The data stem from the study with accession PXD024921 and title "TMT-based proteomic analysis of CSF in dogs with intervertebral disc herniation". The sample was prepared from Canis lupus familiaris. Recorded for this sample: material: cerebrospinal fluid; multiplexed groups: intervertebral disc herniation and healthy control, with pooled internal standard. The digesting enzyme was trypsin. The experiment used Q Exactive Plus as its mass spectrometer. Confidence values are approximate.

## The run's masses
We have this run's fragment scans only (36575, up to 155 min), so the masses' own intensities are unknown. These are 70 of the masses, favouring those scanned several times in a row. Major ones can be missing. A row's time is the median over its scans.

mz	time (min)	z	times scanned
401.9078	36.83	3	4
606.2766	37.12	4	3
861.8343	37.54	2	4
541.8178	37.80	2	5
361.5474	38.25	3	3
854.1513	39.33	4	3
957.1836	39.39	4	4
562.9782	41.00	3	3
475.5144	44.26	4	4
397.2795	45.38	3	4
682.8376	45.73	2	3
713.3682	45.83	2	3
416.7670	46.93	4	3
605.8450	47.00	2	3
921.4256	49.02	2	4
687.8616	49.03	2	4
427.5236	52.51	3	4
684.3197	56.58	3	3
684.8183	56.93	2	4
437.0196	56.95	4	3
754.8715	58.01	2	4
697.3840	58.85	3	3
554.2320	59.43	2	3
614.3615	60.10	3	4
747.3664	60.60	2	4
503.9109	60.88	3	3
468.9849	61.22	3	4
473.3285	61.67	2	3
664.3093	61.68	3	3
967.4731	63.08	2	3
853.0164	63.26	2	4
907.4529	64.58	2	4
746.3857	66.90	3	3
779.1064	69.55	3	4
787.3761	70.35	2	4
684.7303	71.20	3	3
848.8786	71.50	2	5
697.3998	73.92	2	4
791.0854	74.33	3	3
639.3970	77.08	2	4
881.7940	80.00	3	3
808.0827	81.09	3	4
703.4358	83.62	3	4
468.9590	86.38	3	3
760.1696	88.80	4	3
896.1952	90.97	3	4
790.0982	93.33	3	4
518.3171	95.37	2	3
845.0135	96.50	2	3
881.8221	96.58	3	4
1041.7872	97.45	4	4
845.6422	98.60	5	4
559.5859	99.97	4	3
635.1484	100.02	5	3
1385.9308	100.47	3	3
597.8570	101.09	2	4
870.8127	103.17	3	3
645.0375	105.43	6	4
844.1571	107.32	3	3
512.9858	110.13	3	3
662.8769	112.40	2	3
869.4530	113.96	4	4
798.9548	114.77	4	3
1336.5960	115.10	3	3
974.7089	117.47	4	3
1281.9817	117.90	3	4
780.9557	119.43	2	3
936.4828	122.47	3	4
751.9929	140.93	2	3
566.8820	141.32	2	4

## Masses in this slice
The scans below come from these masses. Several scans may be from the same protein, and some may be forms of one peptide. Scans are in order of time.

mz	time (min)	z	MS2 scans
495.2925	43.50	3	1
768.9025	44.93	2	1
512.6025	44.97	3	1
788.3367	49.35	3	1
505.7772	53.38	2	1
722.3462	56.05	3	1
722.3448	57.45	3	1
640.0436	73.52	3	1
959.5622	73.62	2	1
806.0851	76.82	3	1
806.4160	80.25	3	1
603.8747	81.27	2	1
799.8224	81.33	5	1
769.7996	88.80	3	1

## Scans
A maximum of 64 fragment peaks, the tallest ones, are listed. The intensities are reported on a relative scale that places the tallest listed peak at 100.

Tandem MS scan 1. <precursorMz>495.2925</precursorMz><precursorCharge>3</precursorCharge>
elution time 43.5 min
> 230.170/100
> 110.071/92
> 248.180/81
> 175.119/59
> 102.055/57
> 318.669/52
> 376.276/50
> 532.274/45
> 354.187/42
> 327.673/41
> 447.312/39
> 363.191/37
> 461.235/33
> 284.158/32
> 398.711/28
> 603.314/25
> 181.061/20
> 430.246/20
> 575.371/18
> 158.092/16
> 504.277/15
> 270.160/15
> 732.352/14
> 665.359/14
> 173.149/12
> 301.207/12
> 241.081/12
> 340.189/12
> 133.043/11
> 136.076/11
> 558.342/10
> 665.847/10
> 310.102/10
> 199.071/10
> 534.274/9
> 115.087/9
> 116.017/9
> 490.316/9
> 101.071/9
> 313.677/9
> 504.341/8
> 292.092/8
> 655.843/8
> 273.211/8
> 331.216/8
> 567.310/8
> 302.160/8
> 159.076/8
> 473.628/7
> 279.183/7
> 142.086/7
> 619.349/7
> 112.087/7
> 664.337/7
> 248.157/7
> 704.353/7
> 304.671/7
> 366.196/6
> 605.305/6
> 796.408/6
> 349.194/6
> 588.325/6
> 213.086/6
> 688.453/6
Peak labels:
  376.276 y1
  447.312 y2
  575.371 y3
  688.453 y4
  301.207 b1
  430.246 b2
  567.310 b3
  284.158 b3++
  327.673 b4++
  363.191 b5++
  796.408 b6
  398.711 b6++
  558.342 y3-NH3
  318.669 b4-H2O++
  354.187 b5-H2O++
  273.211 a1
  101.071 Imm-Q
  102.055 Imm-E
  110.071 Imm-H
  230.170 whole tag
Candidate peptides:
- [TMT6plex]-AEHSAALQAK[TMT6plex], very high

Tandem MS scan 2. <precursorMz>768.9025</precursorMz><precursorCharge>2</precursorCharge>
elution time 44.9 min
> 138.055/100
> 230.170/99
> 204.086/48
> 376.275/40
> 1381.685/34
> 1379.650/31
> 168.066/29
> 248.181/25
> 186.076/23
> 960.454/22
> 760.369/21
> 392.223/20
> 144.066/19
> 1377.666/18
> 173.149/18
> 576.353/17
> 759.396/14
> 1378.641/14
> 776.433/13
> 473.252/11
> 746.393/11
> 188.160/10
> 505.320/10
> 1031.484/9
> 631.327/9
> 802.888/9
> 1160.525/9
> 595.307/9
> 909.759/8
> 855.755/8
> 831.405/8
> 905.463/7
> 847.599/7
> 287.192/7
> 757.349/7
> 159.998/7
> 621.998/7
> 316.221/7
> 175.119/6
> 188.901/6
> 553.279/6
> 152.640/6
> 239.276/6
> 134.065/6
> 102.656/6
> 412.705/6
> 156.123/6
Peak labels:
  376.275 y1
  505.320 y2
  576.353 y3
  776.433 y5
  905.463 y6
  287.192 b1
  473.252 b3
  631.327 b5
  760.369 b6
  831.405 b7
  960.454 b8
  1031.484 b9
  1160.525 b10
  316.221 a2
  759.396 prec-H2O++
  230.170 whole tag
Candidate peptides:
- [TMT6plex]-GGEGTEAEAEK[TMT6plex] at M+1, very high

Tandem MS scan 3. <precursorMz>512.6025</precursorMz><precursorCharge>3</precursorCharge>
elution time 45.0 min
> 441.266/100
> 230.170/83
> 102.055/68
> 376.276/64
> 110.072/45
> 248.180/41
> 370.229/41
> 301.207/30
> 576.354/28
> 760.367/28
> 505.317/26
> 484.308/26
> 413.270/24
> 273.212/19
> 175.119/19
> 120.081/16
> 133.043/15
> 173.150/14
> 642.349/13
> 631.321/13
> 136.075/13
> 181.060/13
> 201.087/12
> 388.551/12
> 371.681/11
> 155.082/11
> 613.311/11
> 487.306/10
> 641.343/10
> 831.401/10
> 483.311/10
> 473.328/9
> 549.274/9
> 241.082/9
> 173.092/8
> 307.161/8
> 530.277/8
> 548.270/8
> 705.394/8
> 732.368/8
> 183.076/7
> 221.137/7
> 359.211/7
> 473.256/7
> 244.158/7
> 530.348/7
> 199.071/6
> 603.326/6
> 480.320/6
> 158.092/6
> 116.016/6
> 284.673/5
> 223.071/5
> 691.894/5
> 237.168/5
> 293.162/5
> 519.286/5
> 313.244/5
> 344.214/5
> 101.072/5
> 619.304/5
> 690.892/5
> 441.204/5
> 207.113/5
Peak labels:
  376.276 y1
  505.317 y2
  576.354 y3
  705.394 y4
  344.214 b2
  473.256 b3
  530.277 b4
  631.321 b5
  760.367 b6
  831.401 b7
  487.306 y2-H2O
  244.158 y2-H2O++
  613.311 b5-H2O
  603.326 a5
  732.368 a6
  102.055 Imm-E
  230.170 whole tag
Candidate peptides:
- [TMT6plex]-GGEGTEAEAEK[TMT6plex], very high

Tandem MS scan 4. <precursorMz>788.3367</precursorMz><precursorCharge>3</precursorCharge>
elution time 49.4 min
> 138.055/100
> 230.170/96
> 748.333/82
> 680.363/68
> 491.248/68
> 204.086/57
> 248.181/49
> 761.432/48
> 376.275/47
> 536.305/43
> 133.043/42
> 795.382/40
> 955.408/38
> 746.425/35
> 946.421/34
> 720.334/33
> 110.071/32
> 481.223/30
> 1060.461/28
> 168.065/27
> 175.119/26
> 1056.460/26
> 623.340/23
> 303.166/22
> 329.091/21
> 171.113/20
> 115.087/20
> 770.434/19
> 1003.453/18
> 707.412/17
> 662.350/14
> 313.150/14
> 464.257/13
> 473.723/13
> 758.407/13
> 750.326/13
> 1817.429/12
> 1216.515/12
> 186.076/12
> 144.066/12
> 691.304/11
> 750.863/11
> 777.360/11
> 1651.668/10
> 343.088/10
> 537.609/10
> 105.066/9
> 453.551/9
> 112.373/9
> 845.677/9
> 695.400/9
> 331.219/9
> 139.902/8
Peak labels:
  376.275 y1
  536.305 y2
  623.340 y3
  680.363 y4
  795.382 y5
  955.408 y6
  1056.460 y7
  1216.515 y8
  331.219 b1
  491.248 b2
  748.333 b4
  946.421 b6
  1003.453 b7
  1060.461 b8
  303.166 y3-H2O++
  662.350 y4-H2O
  720.334 a4
  313.150 PTGG internal
  133.043 Imm-C(cam)
  230.170 whole tag
Candidate peptides:
- [TMT6plex]-TC[Carbamidomethyl]PC[Carbamidomethyl]PTGGSC[Carbamidomethyl]TC[Carbamidomethyl]DGSC[Carbamidomethyl]K[TMT6plex], very high

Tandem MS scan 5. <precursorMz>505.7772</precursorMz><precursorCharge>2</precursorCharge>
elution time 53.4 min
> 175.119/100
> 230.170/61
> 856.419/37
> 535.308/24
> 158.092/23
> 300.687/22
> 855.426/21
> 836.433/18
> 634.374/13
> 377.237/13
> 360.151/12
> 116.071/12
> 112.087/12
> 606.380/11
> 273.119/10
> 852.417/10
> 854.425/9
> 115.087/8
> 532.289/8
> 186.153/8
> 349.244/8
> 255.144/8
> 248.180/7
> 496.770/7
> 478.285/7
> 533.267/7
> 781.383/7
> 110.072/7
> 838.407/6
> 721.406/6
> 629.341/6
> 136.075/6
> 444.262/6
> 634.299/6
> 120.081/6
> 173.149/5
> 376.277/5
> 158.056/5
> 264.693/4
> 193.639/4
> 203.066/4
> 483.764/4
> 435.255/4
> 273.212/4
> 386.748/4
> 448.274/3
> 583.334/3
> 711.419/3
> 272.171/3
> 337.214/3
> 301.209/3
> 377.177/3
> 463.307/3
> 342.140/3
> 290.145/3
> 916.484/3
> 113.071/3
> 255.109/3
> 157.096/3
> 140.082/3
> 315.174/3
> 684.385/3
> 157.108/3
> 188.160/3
Peak labels:
  175.119 y1
  290.145 y2
  377.177 y3
  533.267 y5
  377.237 b1
  478.285 b2
  535.308 b3
  634.374 b4
  721.406 b5
  836.433 b6
  157.108 y1-H2O
  158.092 y1-NH3
  273.119 y2-NH3
  360.151 y3-NH3
  349.244 a1
  606.380 a4
  496.770 prec-H2O++
  157.096 GV internal
  203.066 SD internal
  112.087 Imm-R-NH3
  120.081 Imm-F
  230.170 whole tag
Candidate peptides:
- [TMT6plex]-FTGVSDR, very high

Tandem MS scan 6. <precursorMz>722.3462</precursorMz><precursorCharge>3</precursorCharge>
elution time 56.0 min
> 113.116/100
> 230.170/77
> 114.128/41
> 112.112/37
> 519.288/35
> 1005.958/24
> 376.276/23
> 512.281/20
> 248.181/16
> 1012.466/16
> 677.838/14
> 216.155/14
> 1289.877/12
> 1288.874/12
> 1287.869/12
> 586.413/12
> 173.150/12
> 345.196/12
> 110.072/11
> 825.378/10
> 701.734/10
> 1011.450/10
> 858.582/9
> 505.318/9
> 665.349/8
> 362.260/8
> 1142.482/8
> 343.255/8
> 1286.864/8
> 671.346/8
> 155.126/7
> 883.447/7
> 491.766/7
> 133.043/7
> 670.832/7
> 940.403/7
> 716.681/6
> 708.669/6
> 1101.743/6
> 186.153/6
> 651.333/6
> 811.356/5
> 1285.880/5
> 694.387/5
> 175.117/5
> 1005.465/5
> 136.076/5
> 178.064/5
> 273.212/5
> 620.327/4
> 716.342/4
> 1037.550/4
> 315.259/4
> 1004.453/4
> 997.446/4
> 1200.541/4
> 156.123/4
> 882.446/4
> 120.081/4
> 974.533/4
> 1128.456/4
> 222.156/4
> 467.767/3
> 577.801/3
Peak labels:
  376.276 y1
  505.318 y2
  665.349 y3
  825.378 y4
  940.403 y5
  1128.456 y7
  345.196 b1
  519.288 b5++
  670.832 b8++
  716.342 prec-H2O+++
  133.043 Imm-C(cam)
  136.076 Imm-Y
  230.170 whole tag
  716.681 prec-H2O+++ isotope
Candidate peptides:
- [TMT6plex]-DK[TMT6plex]YGDMGDC[Carbamidomethyl]C[Carbamidomethyl]EK[TMT6plex], moderate

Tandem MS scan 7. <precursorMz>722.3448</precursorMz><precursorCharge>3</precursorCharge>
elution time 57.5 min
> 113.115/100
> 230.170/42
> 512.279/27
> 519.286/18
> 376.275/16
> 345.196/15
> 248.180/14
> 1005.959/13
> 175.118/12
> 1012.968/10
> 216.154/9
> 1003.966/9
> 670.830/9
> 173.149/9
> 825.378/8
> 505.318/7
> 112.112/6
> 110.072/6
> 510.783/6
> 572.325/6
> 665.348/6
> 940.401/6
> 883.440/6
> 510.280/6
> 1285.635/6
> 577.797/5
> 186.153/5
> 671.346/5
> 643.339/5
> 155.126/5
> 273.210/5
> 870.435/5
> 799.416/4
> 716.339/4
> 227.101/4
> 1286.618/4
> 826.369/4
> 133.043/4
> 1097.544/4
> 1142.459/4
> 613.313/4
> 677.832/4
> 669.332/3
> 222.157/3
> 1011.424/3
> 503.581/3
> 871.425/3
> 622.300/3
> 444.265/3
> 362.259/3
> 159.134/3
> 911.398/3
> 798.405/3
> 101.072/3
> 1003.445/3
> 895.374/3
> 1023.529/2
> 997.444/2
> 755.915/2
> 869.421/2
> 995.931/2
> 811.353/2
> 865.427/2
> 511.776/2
Peak labels:
  376.275 y1
  505.318 y2
  665.348 y3
  825.378 y4
  940.401 y5
  345.196 b1
  519.286 b5++
  613.313 b7++
  670.830 b8++
  895.374 b11++
  510.280 b5-H2O++
  716.339 prec-H2O+++
  133.043 Imm-C(cam)
  230.170 whole tag
  510.783 b5-H2O++ isotope
Candidate peptides:
- [TMT6plex]-DK[TMT6plex]YGDMGDC[Carbamidomethyl]C[Carbamidomethyl]EK[TMT6plex], moderate

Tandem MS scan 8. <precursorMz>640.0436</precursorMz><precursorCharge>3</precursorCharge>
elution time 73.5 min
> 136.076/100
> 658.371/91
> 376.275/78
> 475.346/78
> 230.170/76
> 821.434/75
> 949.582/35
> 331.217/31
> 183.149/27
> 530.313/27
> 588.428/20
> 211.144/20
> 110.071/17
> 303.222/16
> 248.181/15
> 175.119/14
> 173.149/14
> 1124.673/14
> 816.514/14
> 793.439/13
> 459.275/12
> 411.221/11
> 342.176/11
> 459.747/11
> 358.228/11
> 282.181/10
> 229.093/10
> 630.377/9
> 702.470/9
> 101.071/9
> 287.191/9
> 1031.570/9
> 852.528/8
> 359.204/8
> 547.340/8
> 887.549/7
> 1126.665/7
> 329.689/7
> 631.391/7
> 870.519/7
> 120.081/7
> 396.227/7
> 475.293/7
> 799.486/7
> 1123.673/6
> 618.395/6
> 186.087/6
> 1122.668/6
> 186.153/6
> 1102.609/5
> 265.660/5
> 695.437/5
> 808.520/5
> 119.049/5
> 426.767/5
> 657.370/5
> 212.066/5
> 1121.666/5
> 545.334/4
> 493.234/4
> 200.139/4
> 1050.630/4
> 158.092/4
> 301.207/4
Peak labels:
  376.275 y1
  475.346 y2
  588.428 y3
  702.470 y4
  816.514 y5
  887.549 y6
  358.228 b1
  459.275 b2
  530.313 b3
  658.371 b4
  821.434 b5
  1031.570 b7
  1102.609 b8
  799.486 y5-NH3
  870.519 y6-NH3
  630.377 a4
  793.439 a5
  158.092 AN-CO internal
  183.149 PL-CO internal
  186.087 AN internal
  211.144 PL internal
  229.093 NN internal
  282.181 PLA internal
  342.176 NNL internal
  396.227 PLAN internal
  101.071 Imm-Q
  136.076 Imm-Y
  230.170 whole tag
Candidate peptides:
- [TMT6plex]-QTAQYPLANNLVK[TMT6plex], very high

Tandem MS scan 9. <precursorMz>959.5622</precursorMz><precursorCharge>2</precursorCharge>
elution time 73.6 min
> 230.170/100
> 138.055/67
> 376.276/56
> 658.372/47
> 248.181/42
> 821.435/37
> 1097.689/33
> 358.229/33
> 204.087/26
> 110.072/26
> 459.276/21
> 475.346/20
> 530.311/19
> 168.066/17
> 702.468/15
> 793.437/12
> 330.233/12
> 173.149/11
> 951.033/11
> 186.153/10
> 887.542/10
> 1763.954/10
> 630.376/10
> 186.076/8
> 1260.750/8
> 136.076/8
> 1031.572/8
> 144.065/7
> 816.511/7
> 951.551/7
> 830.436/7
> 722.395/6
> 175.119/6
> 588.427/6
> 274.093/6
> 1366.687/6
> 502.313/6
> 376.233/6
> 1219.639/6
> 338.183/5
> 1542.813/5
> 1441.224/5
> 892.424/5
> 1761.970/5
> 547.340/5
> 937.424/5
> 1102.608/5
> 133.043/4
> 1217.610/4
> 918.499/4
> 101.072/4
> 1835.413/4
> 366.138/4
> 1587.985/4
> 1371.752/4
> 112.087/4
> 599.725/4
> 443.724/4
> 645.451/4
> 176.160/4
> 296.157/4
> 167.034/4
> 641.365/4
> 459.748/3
Same neutral mass as scan 8, at another charge and at about the same time. The peaks in common include that scan's b5, b7, b8, y1, y2, y3, y4 and y5.
Peak labels:
  376.276 y1
  475.346 y2
  588.427 y3
  702.468 y4
  816.511 y5
  1097.689 y8
  1260.750 y9
  358.229 b1
  459.276 b2
  530.311 b3
  658.372 b4
  821.435 b5
  1031.572 b7
  1102.608 b8
  330.233 a1
  502.313 a3
  630.376 a4
  793.437 a5
  101.072 Imm-Q
  136.076 Imm-Y
  230.170 whole tag
Candidate peptides:
- [TMT6plex]-QTAQYPLANNLVK[TMT6plex], very high

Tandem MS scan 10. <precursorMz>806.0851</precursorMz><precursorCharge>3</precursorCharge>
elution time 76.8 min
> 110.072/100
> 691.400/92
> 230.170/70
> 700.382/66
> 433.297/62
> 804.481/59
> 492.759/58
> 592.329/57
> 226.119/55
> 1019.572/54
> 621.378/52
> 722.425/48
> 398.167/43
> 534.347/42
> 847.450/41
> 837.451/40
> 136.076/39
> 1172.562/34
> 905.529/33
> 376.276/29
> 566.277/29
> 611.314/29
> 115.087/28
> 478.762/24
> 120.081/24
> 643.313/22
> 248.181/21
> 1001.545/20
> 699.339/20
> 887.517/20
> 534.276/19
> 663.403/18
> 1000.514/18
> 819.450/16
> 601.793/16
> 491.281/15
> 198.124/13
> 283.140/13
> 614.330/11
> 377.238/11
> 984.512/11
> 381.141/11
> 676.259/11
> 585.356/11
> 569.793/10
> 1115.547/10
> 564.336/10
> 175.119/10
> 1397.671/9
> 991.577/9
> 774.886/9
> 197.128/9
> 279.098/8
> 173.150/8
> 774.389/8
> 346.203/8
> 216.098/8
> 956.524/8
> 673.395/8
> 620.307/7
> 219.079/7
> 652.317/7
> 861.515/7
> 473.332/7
Peak labels:
  376.276 y1
  433.297 y2
  534.347 y3
  621.378 y4
  722.425 y5
  837.451 y6
  1000.514 y7
  1115.547 y8
  1172.562 y9
  1397.671 y11
  699.339 y11++
  377.238 b1
  491.281 b2
  592.329 b3
  691.400 b4
  804.481 b5
  905.529 b6
  1019.572 b7
  887.517 b6-H2O
  564.336 a3
  663.403 a4
  991.577 a7
  198.124 PQ-CO internal
  216.098 NT internal
  226.119 PQ internal
  279.098 DY internal
  283.140 PQG internal
  398.167 PQGD internal
  676.259 PQGDYD internal
  120.081 Imm-F
  136.076 Imm-Y
  230.170 whole tag
Candidate peptides:
- [TMT6plex]-FNTVITNPQGDYDTSTGK[TMT6plex], very high

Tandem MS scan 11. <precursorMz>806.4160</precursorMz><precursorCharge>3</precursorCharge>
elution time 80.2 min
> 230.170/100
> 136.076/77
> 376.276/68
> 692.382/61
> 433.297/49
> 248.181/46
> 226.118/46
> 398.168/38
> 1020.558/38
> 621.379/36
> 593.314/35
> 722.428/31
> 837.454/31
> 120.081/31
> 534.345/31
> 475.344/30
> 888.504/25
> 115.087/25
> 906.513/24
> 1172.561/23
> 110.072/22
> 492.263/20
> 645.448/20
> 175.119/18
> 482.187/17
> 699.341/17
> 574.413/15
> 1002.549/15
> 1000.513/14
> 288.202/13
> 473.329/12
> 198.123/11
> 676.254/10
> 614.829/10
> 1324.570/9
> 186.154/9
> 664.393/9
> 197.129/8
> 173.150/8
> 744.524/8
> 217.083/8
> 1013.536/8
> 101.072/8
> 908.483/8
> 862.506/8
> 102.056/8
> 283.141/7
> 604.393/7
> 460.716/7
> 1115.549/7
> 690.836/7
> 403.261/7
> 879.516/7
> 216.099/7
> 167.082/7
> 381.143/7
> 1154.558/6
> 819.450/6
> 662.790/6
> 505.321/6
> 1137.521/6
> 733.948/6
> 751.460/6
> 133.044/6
Relative to scan 10, this peptide measures about 0.99 Da heavier. The peaks in common include that scan's y3, y4, y5, y6, y7, y8, y9 and y11++. Shifted by that mass: scan 10's b2 to 492.263, b3 to 593.314, b4 to 692.382, b6 to 906.513, b7 to 1020.558.
Peak labels:
  376.276 y1
  433.297 y2
  534.345 y3
  621.379 y4
  722.428 y5
  837.454 y6
  1000.513 y7
  1115.549 y8
  1172.561 y9
  699.341 y11++
  492.263 b2
  593.314 b3
  692.382 b4
  906.513 b6
  1020.558 b7
  1154.558 y9-H2O
  888.504 b6-H2O
  1002.549 b7-H2O
  198.123 PQ-CO internal
  216.099 TN internal
  217.083 N[Deamidated]T internal
  226.118 PQ internal
  283.141 PQG internal
  398.168 PQGD internal
  676.254 PQGDYD internal
  101.072 Imm-Q
  120.081 Imm-F
  136.076 Imm-Y
  230.170 whole tag
Candidate peptides:
- [TMT6plex]-FN[Deamidated]TVITNPQGDYDTSTGK[TMT6plex], very high

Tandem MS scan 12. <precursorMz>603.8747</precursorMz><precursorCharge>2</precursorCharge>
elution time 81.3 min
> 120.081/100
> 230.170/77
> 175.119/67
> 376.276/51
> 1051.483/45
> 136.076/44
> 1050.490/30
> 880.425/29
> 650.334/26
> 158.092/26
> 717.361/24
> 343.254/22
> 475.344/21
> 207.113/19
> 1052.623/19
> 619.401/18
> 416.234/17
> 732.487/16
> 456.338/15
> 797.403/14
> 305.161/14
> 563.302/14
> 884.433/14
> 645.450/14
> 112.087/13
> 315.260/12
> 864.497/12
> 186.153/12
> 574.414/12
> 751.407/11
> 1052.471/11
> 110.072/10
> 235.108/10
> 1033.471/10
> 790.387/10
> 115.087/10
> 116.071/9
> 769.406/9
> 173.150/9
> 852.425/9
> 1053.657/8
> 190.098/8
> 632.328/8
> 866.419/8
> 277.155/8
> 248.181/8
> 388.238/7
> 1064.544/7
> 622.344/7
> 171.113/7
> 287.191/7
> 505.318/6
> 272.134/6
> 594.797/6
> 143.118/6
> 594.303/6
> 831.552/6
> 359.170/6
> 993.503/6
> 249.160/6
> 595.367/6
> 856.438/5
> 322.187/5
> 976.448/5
Peak labels:
  175.119 y1
  751.407 y6
  864.497 y7
  343.254 b1
  456.338 b2
  619.401 b3
  732.487 b4
  831.552 b5
  158.092 y1-NH3
  272.134 y2-NH3
  359.170 y3-NH3
  315.260 a1
  112.087 Imm-R-NH3
  136.076 Imm-Y
  230.170 whole tag
Candidate peptides:
- [TMT6plex]-LIYLVSNR, very high
Likely interfering peptide: [TMT6plex]-GEFSFSFR, charge 2, m/z 603.31; its peaks: y2 322.187, b2 416.234, b3 563.302, b4 650.334, y6 790.387, b5 797.403, b6 884.433

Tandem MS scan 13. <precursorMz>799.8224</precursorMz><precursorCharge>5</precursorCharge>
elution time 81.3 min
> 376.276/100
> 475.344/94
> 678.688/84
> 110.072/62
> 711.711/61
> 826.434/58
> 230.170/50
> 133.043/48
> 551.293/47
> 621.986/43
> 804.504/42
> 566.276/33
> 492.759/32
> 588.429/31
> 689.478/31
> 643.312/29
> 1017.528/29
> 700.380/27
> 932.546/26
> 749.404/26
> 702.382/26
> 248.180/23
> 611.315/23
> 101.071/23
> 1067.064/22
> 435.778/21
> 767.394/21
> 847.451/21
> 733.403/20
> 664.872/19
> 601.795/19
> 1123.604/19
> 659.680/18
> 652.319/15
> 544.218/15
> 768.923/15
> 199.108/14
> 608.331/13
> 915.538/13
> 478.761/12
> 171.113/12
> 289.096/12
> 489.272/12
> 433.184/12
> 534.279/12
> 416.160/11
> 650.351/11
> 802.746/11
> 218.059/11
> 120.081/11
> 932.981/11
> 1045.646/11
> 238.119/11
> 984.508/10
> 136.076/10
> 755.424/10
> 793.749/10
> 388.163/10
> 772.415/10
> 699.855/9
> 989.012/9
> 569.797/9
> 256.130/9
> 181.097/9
Peak labels: -
Candidate peptides: unidentified

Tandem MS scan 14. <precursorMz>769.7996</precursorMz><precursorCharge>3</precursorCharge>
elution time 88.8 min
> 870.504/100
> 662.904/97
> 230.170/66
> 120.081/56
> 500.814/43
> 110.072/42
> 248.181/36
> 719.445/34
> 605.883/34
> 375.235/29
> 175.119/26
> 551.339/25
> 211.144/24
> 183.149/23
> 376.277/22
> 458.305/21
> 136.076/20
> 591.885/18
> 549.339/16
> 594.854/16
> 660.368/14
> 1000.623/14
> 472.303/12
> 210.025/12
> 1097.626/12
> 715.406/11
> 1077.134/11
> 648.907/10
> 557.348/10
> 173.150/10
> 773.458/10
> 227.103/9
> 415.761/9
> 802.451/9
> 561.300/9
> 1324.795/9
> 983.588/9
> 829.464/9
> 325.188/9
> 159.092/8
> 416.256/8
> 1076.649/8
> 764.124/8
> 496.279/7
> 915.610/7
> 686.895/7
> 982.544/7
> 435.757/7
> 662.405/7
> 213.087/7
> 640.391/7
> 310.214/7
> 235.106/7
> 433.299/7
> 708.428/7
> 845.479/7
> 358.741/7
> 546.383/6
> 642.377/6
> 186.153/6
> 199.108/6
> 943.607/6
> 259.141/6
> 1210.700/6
Peak labels:
  175.119 y1
  375.235 y3
  561.300 y5
  660.368 y6
  773.458 y7
  870.504 y8
  435.757 y8++
  983.588 y9
  1097.626 y10
  358.741 b2++
  415.761 b4++
  943.607 b5
  472.303 b5++
  1000.623 b6
  500.814 b6++
  549.339 b7++
  605.883 b8++
  1324.795 b9
  662.904 b9++
  719.445 b10++
  259.141 y2-NH3
  915.610 a5
  764.124 prec-NH3+++
  183.149 PL-CO internal
  211.144 PL internal
  310.214 PLV internal
  325.188 PLN internal
  496.279 PLVAD internal
  230.170 whole tag
Candidate peptides:
- [TMT6plex]-K[TMT6plex]EGGLGPLNIPLVADVTR, very high

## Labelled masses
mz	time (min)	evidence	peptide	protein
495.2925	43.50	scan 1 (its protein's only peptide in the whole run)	[TMT6plex]-AEHSAALQAK[TMT6plex]	XXYLT1 (rests on one peptide)
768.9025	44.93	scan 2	[TMT6plex]-GGEGTEAEAEK[TMT6plex] at M+1	MT-III
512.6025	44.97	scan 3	[TMT6plex]-GGEGTEAEAEK[TMT6plex]	MT-III
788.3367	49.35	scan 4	[TMT6plex]-TC[Carbamidomethyl]PC[Carbamidomethyl]PTGGSC[Carbamidomethyl]TC[Carbamidomethyl]DGSC[Carbamidomethyl]K[TMT6plex]	MT-III
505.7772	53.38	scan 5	[TMT6plex]-FTGVSDR	Ig-like domain-containing protein (A0A8I3NMC5)
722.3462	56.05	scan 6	[TMT6plex]-DK[TMT6plex]YGDMGDC[Carbamidomethyl]C[Carbamidomethyl]EK[TMT6plex] (uncertain)	-
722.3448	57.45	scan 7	[TMT6plex]-DK[TMT6plex]YGDMGDC[Carbamidomethyl]C[Carbamidomethyl]EK[TMT6plex] (uncertain)	-
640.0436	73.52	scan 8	[TMT6plex]-QTAQYPLANNLVK[TMT6plex]	C1QC
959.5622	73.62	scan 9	[TMT6plex]-QTAQYPLANNLVK[TMT6plex]	C1QC
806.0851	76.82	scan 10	[TMT6plex]-FNTVITNPQGDYDTSTGK[TMT6plex]	C1QC
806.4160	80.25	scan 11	[TMT6plex]-FN[Deamidated]TVITNPQGDYDTSTGK[TMT6plex]	C1QC
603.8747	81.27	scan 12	[TMT6plex]-LIYLVSNR	Ig-like domain-containing protein (A0A8I3NMC5)
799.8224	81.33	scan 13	not assigned	-
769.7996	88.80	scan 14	[TMT6plex]-K[TMT6plex]EGGLGPLNIPLVADVTR	PRDX2

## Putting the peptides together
- Scans 2, 3 and 4: 2 peptides of Metallothionein (MT-III, A0A8C0M654). These scans cover residues 5-21 and 53-63 of its 68 residues.
- Scans 5 and 12: 2 peptides of Ig-like domain-containing protein (A0A8I3NMC5). These scans cover residues 52-66 of its 106 residues.
- Scans 8, 9, 10 and 11: 2 peptides of Adiponectin B (C1QC, A0A3B0ITT8). These scans cover residues 127-157 of its 245 residues.